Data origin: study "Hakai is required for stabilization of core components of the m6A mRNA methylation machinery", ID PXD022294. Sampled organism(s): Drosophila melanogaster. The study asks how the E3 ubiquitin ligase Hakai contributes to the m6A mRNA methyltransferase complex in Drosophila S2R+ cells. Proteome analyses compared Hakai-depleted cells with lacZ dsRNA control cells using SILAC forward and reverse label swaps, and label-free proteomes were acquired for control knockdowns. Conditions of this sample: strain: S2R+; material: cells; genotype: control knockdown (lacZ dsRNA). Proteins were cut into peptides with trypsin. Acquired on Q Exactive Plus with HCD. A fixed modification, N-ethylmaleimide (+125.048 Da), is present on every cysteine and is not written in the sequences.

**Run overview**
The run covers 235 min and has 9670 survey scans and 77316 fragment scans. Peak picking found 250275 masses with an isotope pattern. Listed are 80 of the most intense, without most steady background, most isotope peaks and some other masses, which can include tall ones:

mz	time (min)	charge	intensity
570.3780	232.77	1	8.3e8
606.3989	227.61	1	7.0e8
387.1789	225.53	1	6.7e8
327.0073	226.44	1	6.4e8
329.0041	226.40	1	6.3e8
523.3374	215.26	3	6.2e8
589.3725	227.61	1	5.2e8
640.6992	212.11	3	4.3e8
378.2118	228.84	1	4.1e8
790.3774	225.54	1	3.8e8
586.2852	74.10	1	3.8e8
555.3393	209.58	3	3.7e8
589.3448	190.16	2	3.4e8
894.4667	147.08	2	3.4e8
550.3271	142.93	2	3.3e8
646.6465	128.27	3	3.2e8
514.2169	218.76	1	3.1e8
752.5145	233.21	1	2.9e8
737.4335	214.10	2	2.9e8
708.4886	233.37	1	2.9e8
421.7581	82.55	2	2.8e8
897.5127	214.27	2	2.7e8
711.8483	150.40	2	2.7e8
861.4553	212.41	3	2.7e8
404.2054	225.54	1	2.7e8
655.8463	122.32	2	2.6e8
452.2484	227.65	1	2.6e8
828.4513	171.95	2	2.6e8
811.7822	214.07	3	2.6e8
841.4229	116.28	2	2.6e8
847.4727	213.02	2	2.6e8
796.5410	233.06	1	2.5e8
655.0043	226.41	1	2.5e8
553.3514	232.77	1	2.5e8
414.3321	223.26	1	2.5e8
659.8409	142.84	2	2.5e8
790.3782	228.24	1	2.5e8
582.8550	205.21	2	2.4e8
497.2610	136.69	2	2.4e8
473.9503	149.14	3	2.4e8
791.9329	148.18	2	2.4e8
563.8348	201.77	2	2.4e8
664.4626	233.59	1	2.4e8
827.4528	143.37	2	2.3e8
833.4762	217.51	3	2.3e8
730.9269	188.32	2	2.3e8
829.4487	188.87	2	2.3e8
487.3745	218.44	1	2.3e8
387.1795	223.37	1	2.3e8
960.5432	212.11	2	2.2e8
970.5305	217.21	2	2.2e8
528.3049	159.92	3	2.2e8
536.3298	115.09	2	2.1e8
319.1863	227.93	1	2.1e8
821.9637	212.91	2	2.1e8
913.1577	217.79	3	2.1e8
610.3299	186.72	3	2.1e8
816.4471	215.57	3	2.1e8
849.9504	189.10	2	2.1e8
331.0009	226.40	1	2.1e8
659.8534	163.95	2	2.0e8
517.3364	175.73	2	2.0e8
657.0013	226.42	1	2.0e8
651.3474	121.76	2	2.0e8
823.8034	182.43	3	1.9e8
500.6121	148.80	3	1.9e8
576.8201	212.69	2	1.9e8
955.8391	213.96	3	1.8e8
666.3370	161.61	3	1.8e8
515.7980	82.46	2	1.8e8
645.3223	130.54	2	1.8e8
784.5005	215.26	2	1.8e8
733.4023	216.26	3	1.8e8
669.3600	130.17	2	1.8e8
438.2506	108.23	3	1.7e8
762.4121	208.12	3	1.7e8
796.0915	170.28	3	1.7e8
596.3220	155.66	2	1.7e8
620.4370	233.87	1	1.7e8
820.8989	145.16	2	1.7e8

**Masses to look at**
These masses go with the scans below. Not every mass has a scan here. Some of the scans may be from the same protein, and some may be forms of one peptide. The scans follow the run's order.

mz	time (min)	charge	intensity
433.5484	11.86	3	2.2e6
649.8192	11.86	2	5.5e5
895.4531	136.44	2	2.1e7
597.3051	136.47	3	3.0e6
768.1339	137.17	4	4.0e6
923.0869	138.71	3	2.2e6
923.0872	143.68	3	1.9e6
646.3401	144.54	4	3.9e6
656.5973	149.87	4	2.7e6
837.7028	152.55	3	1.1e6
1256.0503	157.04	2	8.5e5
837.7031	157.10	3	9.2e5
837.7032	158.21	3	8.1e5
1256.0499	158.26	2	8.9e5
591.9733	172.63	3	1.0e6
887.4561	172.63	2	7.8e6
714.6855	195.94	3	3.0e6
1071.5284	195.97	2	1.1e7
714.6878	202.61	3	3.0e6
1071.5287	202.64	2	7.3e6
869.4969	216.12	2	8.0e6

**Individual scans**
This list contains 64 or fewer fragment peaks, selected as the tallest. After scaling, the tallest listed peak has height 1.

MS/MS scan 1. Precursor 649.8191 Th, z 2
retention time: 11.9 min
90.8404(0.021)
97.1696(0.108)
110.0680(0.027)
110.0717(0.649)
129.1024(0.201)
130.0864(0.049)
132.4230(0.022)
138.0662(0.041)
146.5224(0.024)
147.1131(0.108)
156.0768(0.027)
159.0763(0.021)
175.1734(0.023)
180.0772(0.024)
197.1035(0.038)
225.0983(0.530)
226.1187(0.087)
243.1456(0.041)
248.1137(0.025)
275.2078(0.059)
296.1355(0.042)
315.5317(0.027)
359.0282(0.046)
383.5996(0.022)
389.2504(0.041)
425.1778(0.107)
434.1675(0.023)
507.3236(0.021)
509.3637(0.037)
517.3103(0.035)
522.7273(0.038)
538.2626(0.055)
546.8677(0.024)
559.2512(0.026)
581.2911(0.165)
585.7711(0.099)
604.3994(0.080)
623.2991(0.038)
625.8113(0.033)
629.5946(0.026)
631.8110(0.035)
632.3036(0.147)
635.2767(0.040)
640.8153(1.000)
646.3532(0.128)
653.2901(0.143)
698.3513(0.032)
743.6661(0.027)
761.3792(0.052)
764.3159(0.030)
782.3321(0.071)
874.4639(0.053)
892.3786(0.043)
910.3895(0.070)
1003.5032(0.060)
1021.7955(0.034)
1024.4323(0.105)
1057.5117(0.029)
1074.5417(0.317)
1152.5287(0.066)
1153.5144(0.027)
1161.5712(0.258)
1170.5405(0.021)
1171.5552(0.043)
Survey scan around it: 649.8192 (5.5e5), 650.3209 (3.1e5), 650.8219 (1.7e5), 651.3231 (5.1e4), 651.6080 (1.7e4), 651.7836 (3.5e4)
Proposed peptide: HSAELDEQNKK
Confidence in the match: 0.99
Source protein: Nucleoprotein TPR (Mgtor, A1Z8P9)
Ions assigned: 110.07 [immonium H], 129.10 [y1-H2O], 130.09 [y1-NH3], 147.11 [y1], 159.08 [internal SA], 197.10 [a2], 225.10 [b2], 243.15 [internal NK], 275.21 [y2], 296.14 [b3], 389.25 [y3], 425.18 [b4], 517.31 [y4], 538.26 [b5], 581.29 [y10²⁺], 635.28 [b6-H2O], 640.82 [precursor-H2O²⁺], 646.35 [y5], 653.29 [b6], 761.38 [y6], 764.32 [b7-H2O], 782.33 [b7], 874.46 [y7], 892.38 [b8-H2O], 910.39 [b8], 1003.50 [y8], 1024.43 [b9], 1057.51 [y9-NH3], 1074.54 [y9], 1152.53 [b10], 1161.57 [y10]

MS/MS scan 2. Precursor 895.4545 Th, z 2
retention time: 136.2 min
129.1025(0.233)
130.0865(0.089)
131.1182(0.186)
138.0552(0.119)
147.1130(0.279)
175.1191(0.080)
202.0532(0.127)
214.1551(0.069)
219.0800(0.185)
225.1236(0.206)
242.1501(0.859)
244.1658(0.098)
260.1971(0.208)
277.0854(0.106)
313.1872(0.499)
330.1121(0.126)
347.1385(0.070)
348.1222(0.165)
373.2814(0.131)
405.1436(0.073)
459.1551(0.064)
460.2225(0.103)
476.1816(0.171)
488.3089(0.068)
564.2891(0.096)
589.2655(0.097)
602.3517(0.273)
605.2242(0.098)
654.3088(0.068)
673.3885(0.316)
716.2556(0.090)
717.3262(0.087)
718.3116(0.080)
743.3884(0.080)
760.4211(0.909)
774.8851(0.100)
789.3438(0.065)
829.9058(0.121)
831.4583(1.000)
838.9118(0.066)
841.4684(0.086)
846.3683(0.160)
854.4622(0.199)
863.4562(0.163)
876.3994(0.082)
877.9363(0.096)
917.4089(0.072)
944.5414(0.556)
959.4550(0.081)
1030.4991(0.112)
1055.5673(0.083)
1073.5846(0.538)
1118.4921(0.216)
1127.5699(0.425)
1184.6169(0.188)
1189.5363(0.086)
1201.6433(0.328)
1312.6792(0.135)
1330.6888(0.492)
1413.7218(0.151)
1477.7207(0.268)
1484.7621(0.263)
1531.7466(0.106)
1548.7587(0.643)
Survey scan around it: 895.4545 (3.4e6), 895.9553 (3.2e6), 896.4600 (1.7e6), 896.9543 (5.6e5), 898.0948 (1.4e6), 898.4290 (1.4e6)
Proposed peptide: IQAM(ox)EQELASANDLLK
Confidence in the match: 0.99
Source protein: Nucleoprotein TPR (Mgtor, A1Z8P9)
Ions assigned: 129.10 [y1-H2O], 130.09 [y1-NH3], 147.11 [y1], 214.16 [a2], 219.08 [internal AM(ox)], 225.12 [b2-NH3], 242.15 [b2], 260.20 [y2], 277.09 [internal M(ox)E], 313.19 [b3], 330.11 [internal AM(ox)E-H2O], 347.14 [internal QAM(ox)], 348.12 [internal AM(ox)E], 373.28 [y3], 405.14 [internal M(ox)EQ], 460.22 [b4], 476.18 [internal QAM(ox)E], 488.31 [y4], 589.27 [b5], 602.35 [y5], 673.39 [y6], 717.33 [b6], 743.39 [y7-NH3], 760.42 [y7], 774.89 [y14²⁺], 829.91 [y15-H2O²⁺], 831.46 [y8], 838.91 [y15²⁺], 846.37 [b7], 863.46 [precursor-CH4SO²⁺], 944.54 [y9], 959.46 [b8], 1055.57 [y10-H2O], 1073.58 [y10], 1184.62 [y11-NH3], 1201.64 [y11], 1312.68 [y12-H2O], 1330.69 [y12], 1413.72 [y13-CH4SO], 1477.72 [y13], 1484.76 [y14-CH4SO], 1548.76 [y14]

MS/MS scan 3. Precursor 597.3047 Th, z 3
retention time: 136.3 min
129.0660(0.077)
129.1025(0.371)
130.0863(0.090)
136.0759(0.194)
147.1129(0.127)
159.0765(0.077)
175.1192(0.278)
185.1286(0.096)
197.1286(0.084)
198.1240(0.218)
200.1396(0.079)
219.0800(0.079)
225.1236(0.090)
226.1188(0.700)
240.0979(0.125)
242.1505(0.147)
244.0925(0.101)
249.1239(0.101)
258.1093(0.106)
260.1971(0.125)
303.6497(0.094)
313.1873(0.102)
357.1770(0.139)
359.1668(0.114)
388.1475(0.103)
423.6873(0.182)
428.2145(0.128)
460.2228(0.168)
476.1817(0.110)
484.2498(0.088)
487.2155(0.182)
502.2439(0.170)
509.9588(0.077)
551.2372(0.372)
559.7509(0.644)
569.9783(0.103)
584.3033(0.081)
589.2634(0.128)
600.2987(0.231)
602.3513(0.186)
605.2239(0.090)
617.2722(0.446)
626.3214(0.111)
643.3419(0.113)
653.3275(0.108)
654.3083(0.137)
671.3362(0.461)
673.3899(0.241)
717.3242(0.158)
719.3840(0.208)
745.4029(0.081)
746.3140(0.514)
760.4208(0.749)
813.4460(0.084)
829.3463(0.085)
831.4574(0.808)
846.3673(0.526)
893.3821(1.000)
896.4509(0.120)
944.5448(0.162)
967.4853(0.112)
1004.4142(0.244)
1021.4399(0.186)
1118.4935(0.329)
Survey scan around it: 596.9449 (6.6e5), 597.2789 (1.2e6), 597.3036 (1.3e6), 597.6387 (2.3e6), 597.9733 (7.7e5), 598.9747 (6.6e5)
The same neutral mass as scan 2, at another charge and at about the same time. Recurring here: that scan's b7, y1, y2, y5, y6, y7, y8 and y9.
Proposed peptide: IQAM(ox)EQELASANDLLK
Confidence in the match: 0.99
Source protein: Nucleoprotein TPR (Mgtor, A1Z8P9)
Ions assigned: 129.10 [y1-H2O], 130.09 [y1-NH3], 147.11 [y1], 225.12 [b2-NH3], 242.15 [b2], 260.20 [y2], 313.19 [b3], 388.15 [internal SAND], 460.22 [b4], 476.18 [internal QAM(ox)E], 589.26 [b5], 602.35 [y5], 653.33 [b6-CH4SO], 673.39 [y6], 717.32 [b6], 760.42 [y7], 813.45 [y8-H2O], 829.35 [b7-NH3], 831.46 [y8], 846.37 [b7], 944.54 [y9]
Likely also present: DKDQLAPQFEDCVR [z=3] - 175.12 [y1], 487.22 [b4], 502.24 [y3], 600.30 [b5], 617.27 [y4], 671.34 [b6], 746.31 [y5], 893.38 [y6], 896.45 [b8], 1021.44 [y7], 1118.49 [y8]

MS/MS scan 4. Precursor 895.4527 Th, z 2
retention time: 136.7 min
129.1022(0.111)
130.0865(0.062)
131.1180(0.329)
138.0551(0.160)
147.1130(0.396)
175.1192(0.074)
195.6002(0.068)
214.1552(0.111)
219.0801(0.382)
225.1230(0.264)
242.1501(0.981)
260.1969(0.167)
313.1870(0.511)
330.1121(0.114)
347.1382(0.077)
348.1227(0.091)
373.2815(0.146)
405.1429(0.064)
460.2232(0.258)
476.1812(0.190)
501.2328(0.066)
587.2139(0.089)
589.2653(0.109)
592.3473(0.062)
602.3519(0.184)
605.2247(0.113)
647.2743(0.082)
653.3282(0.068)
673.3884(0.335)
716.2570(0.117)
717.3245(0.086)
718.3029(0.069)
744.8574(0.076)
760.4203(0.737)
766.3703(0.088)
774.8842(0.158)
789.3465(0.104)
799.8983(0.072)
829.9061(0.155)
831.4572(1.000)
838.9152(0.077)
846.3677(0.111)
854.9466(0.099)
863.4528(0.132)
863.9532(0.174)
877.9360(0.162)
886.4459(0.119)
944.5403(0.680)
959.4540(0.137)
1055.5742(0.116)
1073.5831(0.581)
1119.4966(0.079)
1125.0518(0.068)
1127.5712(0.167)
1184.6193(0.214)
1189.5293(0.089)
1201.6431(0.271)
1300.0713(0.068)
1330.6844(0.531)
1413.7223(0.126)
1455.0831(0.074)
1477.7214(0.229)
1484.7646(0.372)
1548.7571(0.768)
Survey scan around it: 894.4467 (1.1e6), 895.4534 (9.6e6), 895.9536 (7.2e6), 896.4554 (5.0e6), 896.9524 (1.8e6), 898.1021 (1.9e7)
Same neutral mass as scan 3, at another charge and at about the same time. The peaks in common include that scan's b7, y1, y2, y5, y6, y7, y8 and y9.
Proposed peptide: IQAM(ox)EQELASANDLLK
Confidence in the match: 0.99
Source protein: Nucleoprotein TPR (Mgtor, A1Z8P9)
Ions assigned: 129.10 [y1-H2O], 130.09 [y1-NH3], 147.11 [y1], 214.16 [a2], 219.08 [internal AM(ox)], 225.12 [b2-NH3], 242.15 [b2], 260.20 [y2], 313.19 [b3], 330.11 [internal AM(ox)E-H2O], 347.14 [internal QAM(ox)], 348.12 [internal AM(ox)E], 373.28 [y3], 405.14 [internal M(ox)EQ], 460.22 [b4], 476.18 [internal QAM(ox)E], 589.27 [b5], 602.35 [y5], 653.33 [b6-CH4SO], 673.39 [y6], 717.32 [b6], 760.42 [y7], 766.37 [y14-NH3²⁺], 774.88 [y14²⁺], 829.91 [y15-H2O²⁺], 831.46 [y8], 838.92 [y15²⁺], 846.37 [b7], 863.45 [precursor-CH4SO²⁺], 863.95 [precursor-CH4SO²⁺+i], 886.45 [precursor-H2O²⁺], 944.54 [y9], 959.45 [b8], 1055.57 [y10-H2O], 1073.58 [y10], 1184.62 [y11-NH3], 1201.64 [y11], 1330.68 [y12], 1413.72 [y13-CH4SO], 1477.72 [y13], 1484.76 [y14-CH4SO], 1548.76 [y14]

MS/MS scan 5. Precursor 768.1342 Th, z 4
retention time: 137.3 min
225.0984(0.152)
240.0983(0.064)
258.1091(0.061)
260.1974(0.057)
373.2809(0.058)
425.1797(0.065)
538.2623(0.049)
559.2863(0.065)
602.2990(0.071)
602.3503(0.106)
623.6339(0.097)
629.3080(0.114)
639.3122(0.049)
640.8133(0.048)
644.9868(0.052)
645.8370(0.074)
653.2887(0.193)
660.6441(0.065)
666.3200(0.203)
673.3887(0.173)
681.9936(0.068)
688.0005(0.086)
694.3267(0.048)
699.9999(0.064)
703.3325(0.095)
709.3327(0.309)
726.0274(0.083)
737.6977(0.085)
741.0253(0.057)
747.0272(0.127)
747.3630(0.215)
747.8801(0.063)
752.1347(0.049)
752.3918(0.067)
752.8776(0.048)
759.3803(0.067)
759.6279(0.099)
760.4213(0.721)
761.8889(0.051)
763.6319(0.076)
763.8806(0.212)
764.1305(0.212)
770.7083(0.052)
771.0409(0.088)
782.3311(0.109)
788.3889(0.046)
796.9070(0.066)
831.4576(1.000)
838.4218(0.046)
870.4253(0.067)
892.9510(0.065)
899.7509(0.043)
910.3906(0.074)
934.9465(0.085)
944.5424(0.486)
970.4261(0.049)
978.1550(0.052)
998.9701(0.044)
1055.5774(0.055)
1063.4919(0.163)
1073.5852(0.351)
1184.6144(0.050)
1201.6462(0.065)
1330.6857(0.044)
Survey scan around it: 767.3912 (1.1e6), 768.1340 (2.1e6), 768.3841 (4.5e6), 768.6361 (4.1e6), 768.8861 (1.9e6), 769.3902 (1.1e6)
Compared with scan 2, the neutral mass is about 1279.61 Da heavier. The peaks in common include scan 2's y5, y6, y7, y8, y9, y10, y11 and y12.
Proposed peptide: HSAELDEQNKKIQAM(ox)EQELASANDLLK
Confidence in the match: 0.99
Source protein: Nucleoprotein TPR (Mgtor, A1Z8P9)
Ions assigned: 225.10 [b2], 240.10 [internal EQ-H2O], 258.11 [internal EQ], 260.20 [y2], 373.28 [y3], 425.18 [b4], 538.26 [b5], 602.35 [y5], 623.63 [b16³⁺], 640.81 [b11²⁺], 653.29 [b6], 666.32 [b17³⁺], 673.39 [y6], 709.33 [b18³⁺], 747.03 [b19³⁺], 747.36 [b19³⁺+i], 752.13 [precursor-CH4SO⁴⁺], 752.39 [precursor-CH4SO⁴⁺+i], 752.88 [b13-NH3²⁺], 760.42 [y7], 763.63 [precursor-H2O⁴⁺], 763.88 [precursor-NH3⁴⁺], 764.13 [precursor-NH3⁴⁺+i], 770.71 [b20³⁺], 771.04 [b20³⁺+i], 782.33 [b7], 788.39 [b14-NH3²⁺], 796.91 [b14²⁺], 831.46 [y8], 870.43 [b15²⁺], 899.75 [b24³⁺], 910.39 [b8], 934.95 [b16²⁺], 944.54 [y9], 978.16 [y26³⁺], 998.97 [b17²⁺], 1055.58 [y10-H2O], 1063.49 [b18²⁺], 1073.59 [y10], 1184.61 [y11-NH3], 1201.65 [y11], 1330.69 [y12]

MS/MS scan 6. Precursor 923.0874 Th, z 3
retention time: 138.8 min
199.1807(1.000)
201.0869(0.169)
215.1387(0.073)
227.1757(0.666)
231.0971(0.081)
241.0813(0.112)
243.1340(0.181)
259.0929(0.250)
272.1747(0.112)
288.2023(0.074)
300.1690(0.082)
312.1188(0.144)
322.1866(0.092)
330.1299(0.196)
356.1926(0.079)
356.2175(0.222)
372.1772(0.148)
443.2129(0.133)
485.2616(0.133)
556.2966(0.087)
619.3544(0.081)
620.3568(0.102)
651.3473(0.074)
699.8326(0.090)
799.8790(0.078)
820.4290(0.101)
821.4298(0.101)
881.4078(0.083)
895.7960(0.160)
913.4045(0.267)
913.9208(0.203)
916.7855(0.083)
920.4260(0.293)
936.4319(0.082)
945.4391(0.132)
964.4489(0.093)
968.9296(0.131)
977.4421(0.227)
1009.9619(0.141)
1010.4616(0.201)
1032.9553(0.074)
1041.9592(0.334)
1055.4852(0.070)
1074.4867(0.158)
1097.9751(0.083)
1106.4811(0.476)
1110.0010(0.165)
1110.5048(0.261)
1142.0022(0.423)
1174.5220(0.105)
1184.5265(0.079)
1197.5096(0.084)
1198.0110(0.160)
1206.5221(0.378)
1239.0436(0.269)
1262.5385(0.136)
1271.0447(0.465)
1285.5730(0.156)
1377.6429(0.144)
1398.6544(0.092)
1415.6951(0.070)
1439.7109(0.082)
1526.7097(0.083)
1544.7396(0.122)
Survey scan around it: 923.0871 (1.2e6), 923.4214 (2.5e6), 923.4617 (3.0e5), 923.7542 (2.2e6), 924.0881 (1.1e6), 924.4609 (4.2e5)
Proposed peptide: LLEEAEEQCAQLTEQM(ox)ETM(ox)KQK
Confidence in the match: 0.99
Source protein: Nucleoprotein TPR (Mgtor, A1Z8P9)
Ions assigned: 199.18 [a2], 201.09 [internal EA], 215.14 [internal LT], 227.18 [b2], 231.10 [internal TE], 241.08 [internal EE-H2O], 243.13 [internal LE], 259.09 [internal EE], 312.12 [internal EEA-H2O], 330.13 [internal EEA], 356.22 [b3], 372.18 [internal LEE], 443.21 [internal LEEA], 485.26 [b4], 556.30 [b5], 651.35 [y5], 699.83 [y11²⁺], 881.41 [y14-CH4SO²⁺], 913.40 [y14²⁺], 945.44 [y15-CH4SO²⁺], 968.93 [y15-NH3²⁺], 977.44 [y15²⁺], 1009.96 [y16-CH4SO²⁺], 1010.46 [y16-CH4SO²⁺+i], 1032.96 [y16-H2O²⁺], 1041.96 [y16²⁺], 1055.49 [y8], 1074.49 [y17-CH4SO²⁺], 1097.98 [y17-NH3²⁺], 1106.48 [y17²⁺], 1110.00 [y18-CH4SO²⁺], 1110.50 [y18-CH4SO²⁺+i], 1142.00 [y18²⁺], 1174.52 [y19-CH4SO²⁺], 1184.53 [y9], 1197.51 [y19-H2O²⁺], 1198.01 [y19-NH3²⁺], 1206.52 [y19²⁺], 1239.04 [y20-CH4SO²⁺], 1262.54 [y20-NH3²⁺], 1271.04 [y20²⁺], 1285.57 [y10], 1398.65 [y11], 1526.71 [y12]

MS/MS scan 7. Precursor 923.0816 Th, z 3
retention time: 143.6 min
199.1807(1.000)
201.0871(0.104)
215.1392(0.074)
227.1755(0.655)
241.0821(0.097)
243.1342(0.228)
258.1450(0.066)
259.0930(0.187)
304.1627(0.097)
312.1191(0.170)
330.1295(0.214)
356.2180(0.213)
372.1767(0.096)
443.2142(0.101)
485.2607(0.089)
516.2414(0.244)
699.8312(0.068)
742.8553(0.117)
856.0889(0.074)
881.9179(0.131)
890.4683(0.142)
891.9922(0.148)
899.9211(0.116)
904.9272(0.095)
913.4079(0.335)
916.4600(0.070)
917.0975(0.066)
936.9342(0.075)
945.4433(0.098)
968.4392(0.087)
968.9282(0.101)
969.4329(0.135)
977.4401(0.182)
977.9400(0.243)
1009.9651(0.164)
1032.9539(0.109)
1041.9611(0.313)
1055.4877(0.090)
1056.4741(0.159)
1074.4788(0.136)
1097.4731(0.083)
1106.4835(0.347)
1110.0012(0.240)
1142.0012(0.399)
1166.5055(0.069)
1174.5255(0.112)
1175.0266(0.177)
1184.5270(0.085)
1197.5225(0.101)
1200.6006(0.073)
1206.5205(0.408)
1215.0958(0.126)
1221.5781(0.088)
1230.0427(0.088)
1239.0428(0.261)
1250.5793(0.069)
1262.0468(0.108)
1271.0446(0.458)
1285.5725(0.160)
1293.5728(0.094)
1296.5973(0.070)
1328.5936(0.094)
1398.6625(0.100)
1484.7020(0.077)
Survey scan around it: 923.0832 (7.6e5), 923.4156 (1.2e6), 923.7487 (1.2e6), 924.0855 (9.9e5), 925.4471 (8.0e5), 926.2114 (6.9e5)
Same precursor as scan 6, but 5 min later. Shared peaks include scan 6's y11²⁺, y14²⁺, y15²⁺, y16²⁺, y17²⁺, y18²⁺, y19²⁺ and y20²⁺.
Proposed peptide: LLEEAEEQCAQLTEQM(ox)ETM(ox)KQK
Confidence in the match: 0.90
Source protein: Nucleoprotein TPR (Mgtor, A1Z8P9)
Ions assigned: 199.18 [a2], 201.09 [internal EA], 215.14 [internal LT], 227.18 [b2], 241.08 [internal EE-H2O], 243.13 [internal LE], 258.15 [y2-NH3], 259.09 [internal EE], 312.12 [internal EEA-H2O], 330.13 [internal EEA], 356.22 [b3], 372.18 [internal LEE], 443.21 [internal LEEA], 485.26 [b4], 699.83 [y11²⁺], 913.41 [y14²⁺], 945.44 [y15-CH4SO²⁺], 968.44 [y15-H2O²⁺], 968.93 [y15-NH3²⁺], 969.43 [y15-NH3²⁺+i], 977.44 [y15²⁺], 977.94 [y15²⁺+i], 1009.97 [y16-CH4SO²⁺], 1032.95 [y16-H2O²⁺], 1041.96 [y16²⁺], 1055.49 [y8], 1074.48 [y17-CH4SO²⁺], 1097.47 [y17-H2O²⁺], 1106.48 [y17²⁺], 1110.00 [y18-CH4SO²⁺], 1142.00 [y18²⁺], 1174.53 [y19-CH4SO²⁺], 1175.03 [y19-CH4SO²⁺+i], 1184.53 [y9], 1197.52 [y19-H2O²⁺], 1206.52 [y19²⁺], 1221.58 [y10-CH4SO], 1239.04 [y20-CH4SO²⁺], 1262.05 [y20-H2O²⁺], 1271.04 [y20²⁺], 1285.57 [y10], 1398.66 [y11]

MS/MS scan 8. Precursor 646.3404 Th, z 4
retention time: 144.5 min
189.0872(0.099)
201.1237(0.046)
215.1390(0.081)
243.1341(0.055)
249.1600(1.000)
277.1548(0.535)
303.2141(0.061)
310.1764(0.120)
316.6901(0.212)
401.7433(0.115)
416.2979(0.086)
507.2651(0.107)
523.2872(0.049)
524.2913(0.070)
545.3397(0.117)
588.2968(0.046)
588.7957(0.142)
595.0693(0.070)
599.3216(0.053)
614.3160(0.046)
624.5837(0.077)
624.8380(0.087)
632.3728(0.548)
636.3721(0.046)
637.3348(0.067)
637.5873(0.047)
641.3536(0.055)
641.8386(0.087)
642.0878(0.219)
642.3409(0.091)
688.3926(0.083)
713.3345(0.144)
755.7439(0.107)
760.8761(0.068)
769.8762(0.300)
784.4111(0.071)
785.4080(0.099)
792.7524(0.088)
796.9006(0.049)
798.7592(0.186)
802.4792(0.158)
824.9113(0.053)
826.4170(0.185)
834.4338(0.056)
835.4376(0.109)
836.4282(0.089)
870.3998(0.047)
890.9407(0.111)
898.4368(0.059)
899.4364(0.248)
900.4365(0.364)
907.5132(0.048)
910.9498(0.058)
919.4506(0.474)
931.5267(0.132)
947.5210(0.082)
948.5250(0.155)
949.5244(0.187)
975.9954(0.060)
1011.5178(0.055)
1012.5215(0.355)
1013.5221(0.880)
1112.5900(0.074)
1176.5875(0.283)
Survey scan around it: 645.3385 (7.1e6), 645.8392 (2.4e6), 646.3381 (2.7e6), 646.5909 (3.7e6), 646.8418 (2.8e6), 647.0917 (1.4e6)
Proposed peptide: STESDHLIQREELLQ(deam)GISEIKR
Confidence in the match: 0.99
Source protein: Nucleoprotein TPR (Mgtor, A1Z8P9)
Ions assigned: 189.09 [b2], 201.12 [internal IS], 215.14 [internal EL-CO], 243.13 [internal EL], 249.16 [y6³⁺], 303.21 [y2], 316.69 [y5²⁺], 401.74 [y7²⁺], 416.30 [y3], 545.34 [y4], 599.32 [y20⁴⁺], 624.58 [y21⁴⁺], 624.84 [y21⁴⁺+i], 632.37 [y5], 641.84 [precursor-H2O⁴⁺], 642.09 [precursor-NH3⁴⁺], 642.34 [precursor-NH3⁴⁺+i], 688.39 [y17³⁺], 713.33 [b12²⁺], 755.74 [y19³⁺], 760.88 [b13-H2O²⁺], 769.88 [b13²⁺], 798.76 [y20³⁺], 802.48 [y7], 826.42 [b14²⁺], 890.94 [b15²⁺], 919.45 [b16²⁺], 931.53 [y8], 976.00 [b17²⁺]

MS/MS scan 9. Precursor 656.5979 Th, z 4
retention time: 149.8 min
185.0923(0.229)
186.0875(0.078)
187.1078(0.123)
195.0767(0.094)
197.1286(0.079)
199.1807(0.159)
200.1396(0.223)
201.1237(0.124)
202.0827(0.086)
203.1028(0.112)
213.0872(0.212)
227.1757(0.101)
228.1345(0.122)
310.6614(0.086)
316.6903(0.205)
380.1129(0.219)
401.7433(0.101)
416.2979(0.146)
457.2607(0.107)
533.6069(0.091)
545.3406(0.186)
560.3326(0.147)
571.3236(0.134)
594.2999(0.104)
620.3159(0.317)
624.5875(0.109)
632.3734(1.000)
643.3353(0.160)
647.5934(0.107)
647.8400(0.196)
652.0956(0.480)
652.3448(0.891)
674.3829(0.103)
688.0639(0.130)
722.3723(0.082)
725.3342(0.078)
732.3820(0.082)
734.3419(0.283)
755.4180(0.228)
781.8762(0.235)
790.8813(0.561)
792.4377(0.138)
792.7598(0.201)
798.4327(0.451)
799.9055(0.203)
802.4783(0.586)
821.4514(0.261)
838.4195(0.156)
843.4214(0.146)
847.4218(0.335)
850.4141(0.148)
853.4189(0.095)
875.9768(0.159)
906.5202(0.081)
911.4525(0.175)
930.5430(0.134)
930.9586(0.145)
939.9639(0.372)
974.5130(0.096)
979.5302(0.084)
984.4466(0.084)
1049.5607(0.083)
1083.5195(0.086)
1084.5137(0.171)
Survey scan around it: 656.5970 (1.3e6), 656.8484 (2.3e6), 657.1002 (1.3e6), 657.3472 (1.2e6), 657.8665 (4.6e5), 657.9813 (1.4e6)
Against scan 8, the neutral mass is about 41.03 Da heavier. Shared peaks include that scan's y3, y4, y5, y5²⁺, y7 and y7²⁺. Moved by the same mass, divided by the ion's charge: that scan's b15²⁺ to 911.45, b16²⁺ to 939.96.
Proposed peptide: (ac)-STESDHLIQREELLQGISEIKR
Confidence in the match: 0.80
Also possible: anything else, 0.20
Source protein: Nucleoprotein TPR (Mgtor, A1Z8P9), if the peptide is right
Ions assigned: 186.09 [internal QG], 199.18 [internal LI-CO], 200.14 [y3-NH3²⁺], 201.12 [internal IS], 203.10 [a2], 213.09 [b2-H2O], 227.18 [internal LI], 316.69 [y5²⁺], 401.74 [y7²⁺], 416.30 [y3], 457.26 [y8-NH3²⁺], 545.34 [y4], 632.37 [y5], 652.10 [precursor-H2O⁴⁺], 652.34 [precursor-NH3⁴⁺], 688.06 [y17³⁺], 725.33 [b12-H2O²⁺], 734.34 [b12²⁺], 755.42 [y19³⁺], 781.88 [b13-H2O²⁺], 790.88 [b13²⁺], 798.43 [y20³⁺], 802.48 [y7], 838.42 [b14-H2O²⁺], 847.42 [b14²⁺], 906.52 [y15²⁺], 911.45 [b15²⁺], 930.54 [y8], 930.96 [b16-H2O²⁺], 939.96 [b16²⁺]

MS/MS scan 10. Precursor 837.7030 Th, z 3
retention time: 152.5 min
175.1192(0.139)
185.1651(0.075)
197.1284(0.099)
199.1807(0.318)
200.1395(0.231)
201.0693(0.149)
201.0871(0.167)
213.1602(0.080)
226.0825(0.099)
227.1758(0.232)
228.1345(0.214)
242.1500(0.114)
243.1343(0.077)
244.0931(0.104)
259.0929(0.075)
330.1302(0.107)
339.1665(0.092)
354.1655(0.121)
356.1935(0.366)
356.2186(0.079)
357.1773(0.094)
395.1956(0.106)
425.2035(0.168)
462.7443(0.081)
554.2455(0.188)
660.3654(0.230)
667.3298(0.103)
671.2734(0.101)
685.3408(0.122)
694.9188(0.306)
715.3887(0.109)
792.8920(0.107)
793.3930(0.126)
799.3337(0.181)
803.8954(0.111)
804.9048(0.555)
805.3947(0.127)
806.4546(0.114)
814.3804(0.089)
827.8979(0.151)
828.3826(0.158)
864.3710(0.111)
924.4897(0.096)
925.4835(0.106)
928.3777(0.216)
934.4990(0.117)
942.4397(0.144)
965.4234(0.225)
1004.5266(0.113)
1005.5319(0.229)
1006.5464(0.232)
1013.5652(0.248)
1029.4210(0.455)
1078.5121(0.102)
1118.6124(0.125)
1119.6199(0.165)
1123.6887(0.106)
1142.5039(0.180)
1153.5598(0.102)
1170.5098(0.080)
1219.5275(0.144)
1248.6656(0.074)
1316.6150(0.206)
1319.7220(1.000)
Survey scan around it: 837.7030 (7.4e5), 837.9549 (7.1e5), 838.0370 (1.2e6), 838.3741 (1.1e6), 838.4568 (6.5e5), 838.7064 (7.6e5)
Relative to scan 7, this peptide measures about 256.14 Da lighter. The peaks in common include scan 7's b2 and b3. Moved by the same mass: scan 7's y8 to 799.33 (y6 here), y9 to 928.38 (y7 here), y10 to 1029.42 (y8 here), y11 to 1142.50 (y9 here).
Proposed peptide: LLEEAEEQCAQLTEQM(ox)ETM(ox)K
Confidence in the match: 0.99
Source protein: Nucleoprotein TPR (Mgtor, A1Z8P9)
Ions assigned: 199.18 [a2], 227.18 [b2], 330.13 [internal EEA], 356.22 [b3], 395.20 [y3], 667.33 [b6-H2O], 671.27 [y5], 685.34 [b6], 799.33 [y6], 814.38 [b7], 864.37 [y7-CH4SO], 928.38 [y7], 942.44 [b8], 965.42 [y8-CH4SO], 1029.42 [y8], 1078.51 [y9-CH4SO], 1142.50 [y9], 1170.51 [b9]

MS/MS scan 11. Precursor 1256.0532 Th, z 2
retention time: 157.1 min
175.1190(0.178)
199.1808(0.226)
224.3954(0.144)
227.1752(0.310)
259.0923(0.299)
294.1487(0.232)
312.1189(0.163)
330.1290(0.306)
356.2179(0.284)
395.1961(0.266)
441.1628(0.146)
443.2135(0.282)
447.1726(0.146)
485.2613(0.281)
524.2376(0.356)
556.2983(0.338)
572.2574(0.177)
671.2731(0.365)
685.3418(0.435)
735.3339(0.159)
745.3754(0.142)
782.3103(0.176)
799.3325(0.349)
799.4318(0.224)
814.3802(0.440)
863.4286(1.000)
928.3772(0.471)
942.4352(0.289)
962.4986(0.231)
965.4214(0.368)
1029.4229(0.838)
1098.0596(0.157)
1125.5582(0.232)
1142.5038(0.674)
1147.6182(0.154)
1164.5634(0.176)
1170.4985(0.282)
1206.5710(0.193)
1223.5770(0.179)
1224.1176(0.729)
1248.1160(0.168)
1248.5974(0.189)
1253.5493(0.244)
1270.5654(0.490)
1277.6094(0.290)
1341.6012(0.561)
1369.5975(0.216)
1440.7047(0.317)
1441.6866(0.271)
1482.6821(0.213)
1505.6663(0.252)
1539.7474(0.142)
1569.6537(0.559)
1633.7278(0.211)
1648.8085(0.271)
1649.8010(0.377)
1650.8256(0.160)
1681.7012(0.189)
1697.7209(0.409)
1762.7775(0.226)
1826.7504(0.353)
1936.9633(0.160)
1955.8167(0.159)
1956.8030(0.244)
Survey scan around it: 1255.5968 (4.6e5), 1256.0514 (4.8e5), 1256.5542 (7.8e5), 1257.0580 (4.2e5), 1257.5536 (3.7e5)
Same neutral mass as scan 10, at another charge, but 5 min later. Shared peaks include scan 10's b8, b9, y3, y5, y6, y7, y8 and y9.
Proposed peptide: LLEEAEEQCAQLTEQM(ox)ETM(ox)K
Confidence in the match: 0.99
Source protein: Nucleoprotein TPR (Mgtor, A1Z8P9)
Ions assigned: 199.18 [a2], 227.18 [b2], 259.09 [internal EE], 294.15 [y2], 312.12 [internal EEA-H2O], 330.13 [internal EEA], 356.22 [b3], 395.20 [y3], 443.21 [internal LEEA], 485.26 [b4], 524.24 [y4], 556.30 [b5], 671.27 [y5], 685.34 [b6], 735.33 [y6-CH4SO], 782.31 [y6-NH3], 799.33 [y6], 814.38 [b7], 928.38 [y7], 942.44 [b8], 965.42 [y8-CH4SO], 1029.42 [y8], 1142.50 [y9], 1170.50 [b9], 1206.57 [y10-CH4SO], 1253.55 [y10-NH3], 1270.57 [y10], 1277.61 [y11-CH4SO], 1341.60 [y11], 1369.60 [b11], 1482.68 [b12], 1505.67 [y12-CH4SO], 1569.65 [y12], 1633.73 [y13-CH4SO], 1697.72 [y13], 1826.75 [y14], 1955.82 [y15]

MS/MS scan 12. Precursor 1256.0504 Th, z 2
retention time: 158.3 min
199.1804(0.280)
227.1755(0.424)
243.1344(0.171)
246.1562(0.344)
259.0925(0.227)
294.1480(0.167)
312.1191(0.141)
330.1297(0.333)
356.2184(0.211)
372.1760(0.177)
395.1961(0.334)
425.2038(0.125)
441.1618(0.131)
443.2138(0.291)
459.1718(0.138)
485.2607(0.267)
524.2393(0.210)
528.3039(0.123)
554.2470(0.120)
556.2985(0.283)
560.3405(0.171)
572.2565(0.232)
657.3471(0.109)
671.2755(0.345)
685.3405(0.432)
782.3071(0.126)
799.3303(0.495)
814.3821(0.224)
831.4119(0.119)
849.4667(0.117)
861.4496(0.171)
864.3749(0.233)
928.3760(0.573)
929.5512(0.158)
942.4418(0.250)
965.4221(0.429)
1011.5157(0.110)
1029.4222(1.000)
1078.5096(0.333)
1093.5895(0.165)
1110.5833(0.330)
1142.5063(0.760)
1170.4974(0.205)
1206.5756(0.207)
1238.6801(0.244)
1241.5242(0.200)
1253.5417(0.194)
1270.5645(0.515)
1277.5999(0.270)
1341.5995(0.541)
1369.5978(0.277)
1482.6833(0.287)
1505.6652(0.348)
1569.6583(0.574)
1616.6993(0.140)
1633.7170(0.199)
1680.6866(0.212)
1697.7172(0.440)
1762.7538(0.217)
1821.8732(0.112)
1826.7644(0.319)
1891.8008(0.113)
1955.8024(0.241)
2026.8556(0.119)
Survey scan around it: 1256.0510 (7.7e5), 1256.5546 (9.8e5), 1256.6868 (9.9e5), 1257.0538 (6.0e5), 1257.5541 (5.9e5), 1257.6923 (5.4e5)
The same neutral mass as scan 10, at another charge, but 6 min later. Shared peaks include that scan's b8, b9, y3, y5, y6, y7, y8 and y9.
Proposed peptide: LLEEAEEQCAQLTEQM(ox)ETM(ox)K
Confidence in the match: 0.99
Source protein: Nucleoprotein TPR (Mgtor, A1Z8P9)
Ions assigned: 199.18 [a2], 227.18 [b2], 243.13 [internal LE], 259.09 [internal EE], 294.15 [y2], 312.12 [internal EEA-H2O], 330.13 [internal EEA], 356.22 [b3], 372.18 [internal LEE], 395.20 [y3], 443.21 [internal LEEA], 459.17 [internal EEAE], 485.26 [b4], 524.24 [y4], 528.30 [a5], 556.30 [b5], 657.35 [a6], 671.28 [y5], 685.34 [b6], 782.31 [y6-NH3], 799.33 [y6], 814.38 [b7], 864.37 [y7-CH4SO], 928.38 [y7], 942.44 [b8], 965.42 [y8-CH4SO], 1029.42 [y8], 1078.51 [y9-CH4SO], 1142.51 [y9], 1170.50 [b9], 1206.58 [y10-CH4SO], 1253.54 [y10-NH3], 1270.56 [y10], 1277.60 [y11-CH4SO], 1341.60 [y11], 1369.60 [b11], 1482.68 [b12], 1505.67 [y12-CH4SO], 1569.66 [y12], 1633.72 [y13-CH4SO], 1680.69 [y13-NH3], 1697.72 [y13], 1762.75 [y14-CH4SO], 1826.76 [y14], 1891.80 [y15-CH4SO], 1955.80 [y15], 2026.86 [y16]

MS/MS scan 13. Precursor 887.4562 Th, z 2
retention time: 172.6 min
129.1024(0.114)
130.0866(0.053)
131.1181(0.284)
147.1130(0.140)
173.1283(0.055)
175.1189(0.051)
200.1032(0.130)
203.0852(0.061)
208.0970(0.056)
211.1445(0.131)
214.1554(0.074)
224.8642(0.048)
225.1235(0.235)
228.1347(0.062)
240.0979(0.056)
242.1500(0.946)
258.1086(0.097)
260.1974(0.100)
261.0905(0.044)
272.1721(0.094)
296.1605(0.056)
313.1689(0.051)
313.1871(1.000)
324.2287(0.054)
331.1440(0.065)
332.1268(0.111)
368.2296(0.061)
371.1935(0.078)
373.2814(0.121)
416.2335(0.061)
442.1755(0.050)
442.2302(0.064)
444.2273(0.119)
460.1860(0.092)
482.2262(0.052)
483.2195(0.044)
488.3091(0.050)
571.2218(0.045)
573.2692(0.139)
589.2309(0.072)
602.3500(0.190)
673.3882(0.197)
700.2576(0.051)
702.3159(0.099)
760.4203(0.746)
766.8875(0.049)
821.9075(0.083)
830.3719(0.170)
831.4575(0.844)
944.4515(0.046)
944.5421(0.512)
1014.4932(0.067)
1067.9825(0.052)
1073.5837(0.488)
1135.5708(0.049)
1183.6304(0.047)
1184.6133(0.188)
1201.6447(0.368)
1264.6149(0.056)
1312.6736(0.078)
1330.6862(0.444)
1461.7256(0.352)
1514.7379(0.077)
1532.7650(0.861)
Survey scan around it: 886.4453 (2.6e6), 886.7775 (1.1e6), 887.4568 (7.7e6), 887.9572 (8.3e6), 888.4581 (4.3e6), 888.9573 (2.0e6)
Compared with scan 4, the neutral mass is about 15.99 Da lighter. Recurring here: scan 4's y5, y6, y7, y8, y9, y10, y11 and y12. Shifted by that mass: scan 4's b4 to 444.23, b5 to 573.27, b7 to 830.37, y13 to 1461.73, y14 to 1532.77.
Proposed peptide: IQAMEQELASANDLLK
Confidence in the match: 0.99
Source protein: Nucleoprotein TPR (Mgtor, A1Z8P9)
Ions assigned: 129.10 [y1-H2O], 130.09 [y1-NH3], 147.11 [y1], 200.10 [internal QA], 203.09 [internal AM], 214.16 [a2], 225.12 [b2-NH3], 240.10 [internal EQ-H2O], 242.15 [b2], 258.11 [internal EQ], 260.20 [y2], 261.09 [internal ME], 296.16 [b3-NH3], 313.19 [b3], 331.14 [internal QAM], 332.13 [internal AME], 371.19 [internal QEL], 373.28 [y3], 416.23 [y8²⁺], 442.23 [internal QELA], 444.23 [b4], 460.19 [internal QAME], 488.31 [y4], 573.27 [b5], 602.35 [y5], 673.39 [y6], 760.42 [y7], 766.89 [y14²⁺], 821.91 [y15-H2O²⁺], 830.37 [b7], 831.46 [y8], 944.54 [y9], 1014.49 [b9], 1073.58 [y10], 1183.63 [y11-H2O], 1184.61 [y11-NH3], 1201.64 [y11], 1312.67 [y12-H2O], 1330.69 [y12], 1461.73 [y13], 1532.77 [y14]

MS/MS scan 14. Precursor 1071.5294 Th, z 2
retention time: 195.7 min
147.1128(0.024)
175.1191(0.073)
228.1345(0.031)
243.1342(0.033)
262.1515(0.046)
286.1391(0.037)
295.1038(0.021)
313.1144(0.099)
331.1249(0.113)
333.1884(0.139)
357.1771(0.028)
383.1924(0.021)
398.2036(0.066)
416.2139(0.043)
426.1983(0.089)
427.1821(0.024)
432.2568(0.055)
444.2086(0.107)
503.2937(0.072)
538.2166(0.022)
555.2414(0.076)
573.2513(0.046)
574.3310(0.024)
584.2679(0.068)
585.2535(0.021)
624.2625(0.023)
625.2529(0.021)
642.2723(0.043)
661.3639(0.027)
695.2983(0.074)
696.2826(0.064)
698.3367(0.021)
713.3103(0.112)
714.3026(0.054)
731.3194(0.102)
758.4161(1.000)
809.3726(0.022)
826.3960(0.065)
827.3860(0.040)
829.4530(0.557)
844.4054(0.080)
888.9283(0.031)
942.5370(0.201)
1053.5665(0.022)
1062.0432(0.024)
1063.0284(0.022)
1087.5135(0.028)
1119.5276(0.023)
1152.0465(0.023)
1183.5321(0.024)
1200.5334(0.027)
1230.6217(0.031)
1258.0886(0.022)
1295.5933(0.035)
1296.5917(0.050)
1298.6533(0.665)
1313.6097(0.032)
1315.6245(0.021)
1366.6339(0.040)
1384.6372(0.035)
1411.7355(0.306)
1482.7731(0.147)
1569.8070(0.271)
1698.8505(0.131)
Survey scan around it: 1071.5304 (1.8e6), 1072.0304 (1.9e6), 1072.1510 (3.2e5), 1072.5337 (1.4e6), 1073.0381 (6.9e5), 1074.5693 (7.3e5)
Proposed peptide: ESNLESAICQLAPSAAVASR
Confidence in the match: 0.99
Source protein: Nucleoprotein TPR (Mgtor, A1Z8P9)
Ions assigned: 175.12 [y1], 228.13 [internal NL], 243.13 [internal LE], 262.15 [y2], 313.11 [b3-H2O], 331.12 [b3], 333.19 [y3], 357.18 [internal NLE], 416.21 [a4], 426.20 [b4-H2O], 427.18 [b4-NH3], 432.26 [y4], 444.21 [b4], 503.29 [y5], 555.24 [b5-H2O], 573.25 [b5], 574.33 [y6], 642.27 [b6-H2O], 661.36 [y7], 713.31 [b7-H2O], 731.32 [b7], 758.42 [y8], 826.40 [b8-H2O], 827.39 [b8-NH3], 829.45 [y9], 844.41 [b8], 942.54 [y10], 1053.57 [y11-NH3], 1295.59 [b11-H2O], 1296.59 [b11-H2O+i], 1298.65 [y12], 1313.61 [b11], 1366.63 [b12-H2O], 1384.64 [b12], 1411.74 [y13], 1482.77 [y14], 1569.81 [y15], 1698.85 [y16]

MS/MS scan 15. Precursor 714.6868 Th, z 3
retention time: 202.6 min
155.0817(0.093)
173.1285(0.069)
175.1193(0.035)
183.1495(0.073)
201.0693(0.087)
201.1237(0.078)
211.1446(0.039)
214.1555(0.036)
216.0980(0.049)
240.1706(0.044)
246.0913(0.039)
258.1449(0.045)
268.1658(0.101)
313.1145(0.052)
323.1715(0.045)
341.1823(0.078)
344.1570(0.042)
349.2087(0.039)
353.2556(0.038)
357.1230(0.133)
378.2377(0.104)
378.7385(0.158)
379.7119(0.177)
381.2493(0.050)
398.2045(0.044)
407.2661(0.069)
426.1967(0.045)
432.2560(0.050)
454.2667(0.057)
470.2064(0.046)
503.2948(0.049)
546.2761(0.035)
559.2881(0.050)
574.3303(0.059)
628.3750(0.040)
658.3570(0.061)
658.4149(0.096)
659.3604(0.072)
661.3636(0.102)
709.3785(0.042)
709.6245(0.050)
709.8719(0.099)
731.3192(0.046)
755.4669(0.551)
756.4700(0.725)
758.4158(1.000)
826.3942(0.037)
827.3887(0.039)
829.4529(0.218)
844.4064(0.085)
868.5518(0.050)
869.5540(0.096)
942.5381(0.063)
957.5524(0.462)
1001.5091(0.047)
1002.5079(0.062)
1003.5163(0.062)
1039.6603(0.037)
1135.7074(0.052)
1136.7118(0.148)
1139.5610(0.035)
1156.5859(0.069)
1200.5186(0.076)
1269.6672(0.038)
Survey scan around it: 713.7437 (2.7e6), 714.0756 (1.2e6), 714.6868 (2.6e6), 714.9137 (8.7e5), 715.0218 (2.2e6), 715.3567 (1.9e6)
The same neutral mass as scan 14, in a different charge state, but 7 min later. Recurring here: that scan's y1, y4, y5, y6, y7, y8, y9 and y10.
Proposed peptide: ESNLESAICQLAPSAAVASR
Confidence in the match: 0.99
Source protein: Nucleoprotein TPR (Mgtor, A1Z8P9)
Ions assigned: 175.12 [y1], 258.14 [internal VAS], 313.11 [b3-H2O], 379.71 [y8²⁺], 426.20 [b4-H2O], 432.26 [y4], 470.21 [internal ICQ], 503.29 [y5], 574.33 [y6], 661.36 [y7], 731.32 [b7], 758.42 [y8], 826.39 [b8-H2O], 829.45 [y9], 844.41 [b8], 942.54 [y10], 1200.52 [b10]

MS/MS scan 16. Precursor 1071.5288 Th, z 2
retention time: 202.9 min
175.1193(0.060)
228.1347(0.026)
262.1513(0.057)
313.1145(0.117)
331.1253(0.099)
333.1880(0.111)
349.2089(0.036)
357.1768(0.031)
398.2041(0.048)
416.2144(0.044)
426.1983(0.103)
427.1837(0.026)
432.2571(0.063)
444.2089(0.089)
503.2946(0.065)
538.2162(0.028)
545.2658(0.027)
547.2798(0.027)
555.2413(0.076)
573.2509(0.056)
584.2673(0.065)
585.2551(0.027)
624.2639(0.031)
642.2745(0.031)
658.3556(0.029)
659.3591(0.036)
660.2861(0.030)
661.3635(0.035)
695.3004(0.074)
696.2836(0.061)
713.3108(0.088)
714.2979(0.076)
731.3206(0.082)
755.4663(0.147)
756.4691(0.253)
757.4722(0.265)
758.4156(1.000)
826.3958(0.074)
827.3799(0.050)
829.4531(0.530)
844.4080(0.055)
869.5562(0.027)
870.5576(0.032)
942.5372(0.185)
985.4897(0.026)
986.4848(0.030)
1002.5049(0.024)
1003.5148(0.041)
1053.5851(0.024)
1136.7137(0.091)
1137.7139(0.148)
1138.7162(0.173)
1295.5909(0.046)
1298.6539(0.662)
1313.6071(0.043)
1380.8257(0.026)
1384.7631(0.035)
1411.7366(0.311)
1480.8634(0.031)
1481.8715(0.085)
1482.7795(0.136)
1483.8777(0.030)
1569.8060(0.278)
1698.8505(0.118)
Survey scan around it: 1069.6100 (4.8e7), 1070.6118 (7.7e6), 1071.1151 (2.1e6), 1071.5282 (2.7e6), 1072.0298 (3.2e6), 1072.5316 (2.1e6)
The same precursor as scan 14, but 7 min later. Shared peaks include that scan's y8, y9, y10, y12, y13, y14, y15 and y16.
Proposed peptide: ESNLESAICQLAPSAAVASR
Confidence in the match: 0.99
Source protein: Nucleoprotein TPR (Mgtor, A1Z8P9)
Ions assigned: 175.12 [y1], 228.13 [internal NL], 262.15 [y2], 313.11 [b3-H2O], 331.13 [b3], 333.19 [y3], 357.18 [internal NLE], 416.21 [a4], 426.20 [b4-H2O], 427.18 [b4-NH3], 432.26 [y4], 444.21 [b4], 503.29 [y5], 555.24 [b5-H2O], 573.25 [b5], 642.27 [b6-H2O], 660.29 [b6], 661.36 [y7], 713.31 [b7-H2O], 714.30 [b7-NH3], 731.32 [b7], 758.42 [y8], 826.40 [b8-H2O], 827.38 [b8-NH3], 829.45 [y9], 844.41 [b8], 942.54 [y10], 1295.59 [b11-H2O], 1298.65 [y12], 1313.61 [b11], 1411.74 [y13], 1482.78 [y14], 1569.81 [y15], 1698.85 [y16]

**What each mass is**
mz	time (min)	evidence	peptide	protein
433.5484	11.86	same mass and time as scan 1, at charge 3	HSAELDEQNKK	Mgtor
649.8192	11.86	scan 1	HSAELDEQNKK	Mgtor
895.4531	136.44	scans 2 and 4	IQAM(ox)EQELASANDLLK	Mgtor
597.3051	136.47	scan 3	IQAM(ox)EQELASANDLLK	Mgtor
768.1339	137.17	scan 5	HSAELDEQNKKIQAM(ox)EQELASANDLLK	Mgtor
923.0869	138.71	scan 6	LLEEAEEQCAQLTEQM(ox)ETM(ox)KQK	Mgtor
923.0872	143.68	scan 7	LLEEAEEQCAQLTEQM(ox)ETM(ox)KQK	Mgtor
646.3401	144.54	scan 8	STESDHLIQREELLQ(deam)GISEIKR	Mgtor
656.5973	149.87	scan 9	(ac)-STESDHLIQREELLQGISEIKR (uncertain)	Mgtor, if the peptide is right
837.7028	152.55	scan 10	LLEEAEEQCAQLTEQM(ox)ETM(ox)K	Mgtor
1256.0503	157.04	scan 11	LLEEAEEQCAQLTEQM(ox)ETM(ox)K	Mgtor
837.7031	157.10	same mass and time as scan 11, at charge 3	LLEEAEEQCAQLTEQM(ox)ETM(ox)K	Mgtor
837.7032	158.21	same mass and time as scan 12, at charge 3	LLEEAEEQCAQLTEQM(ox)ETM(ox)K	Mgtor
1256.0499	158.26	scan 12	LLEEAEEQCAQLTEQM(ox)ETM(ox)K	Mgtor
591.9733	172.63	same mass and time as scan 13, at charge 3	IQAMEQELASANDLLK	Mgtor
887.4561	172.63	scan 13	IQAMEQELASANDLLK	Mgtor
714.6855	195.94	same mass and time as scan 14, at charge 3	ESNLESAICQLAPSAAVASR	Mgtor
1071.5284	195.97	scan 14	ESNLESAICQLAPSAAVASR	Mgtor
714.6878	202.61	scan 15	ESNLESAICQLAPSAAVASR	Mgtor
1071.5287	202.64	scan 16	ESNLESAICQLAPSAAVASR	Mgtor
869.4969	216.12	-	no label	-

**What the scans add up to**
- Scans 1, 2, 3, 4, 5, 6, 7, 8, 10, 11, 12, 13, 14, 15 and 16: 7 peptides of Nucleoprotein TPR (Mgtor, A1Z8P9). These scans cover residues 287-357 and 361-380 of its 2346 residues. Scan 9 may belong here too.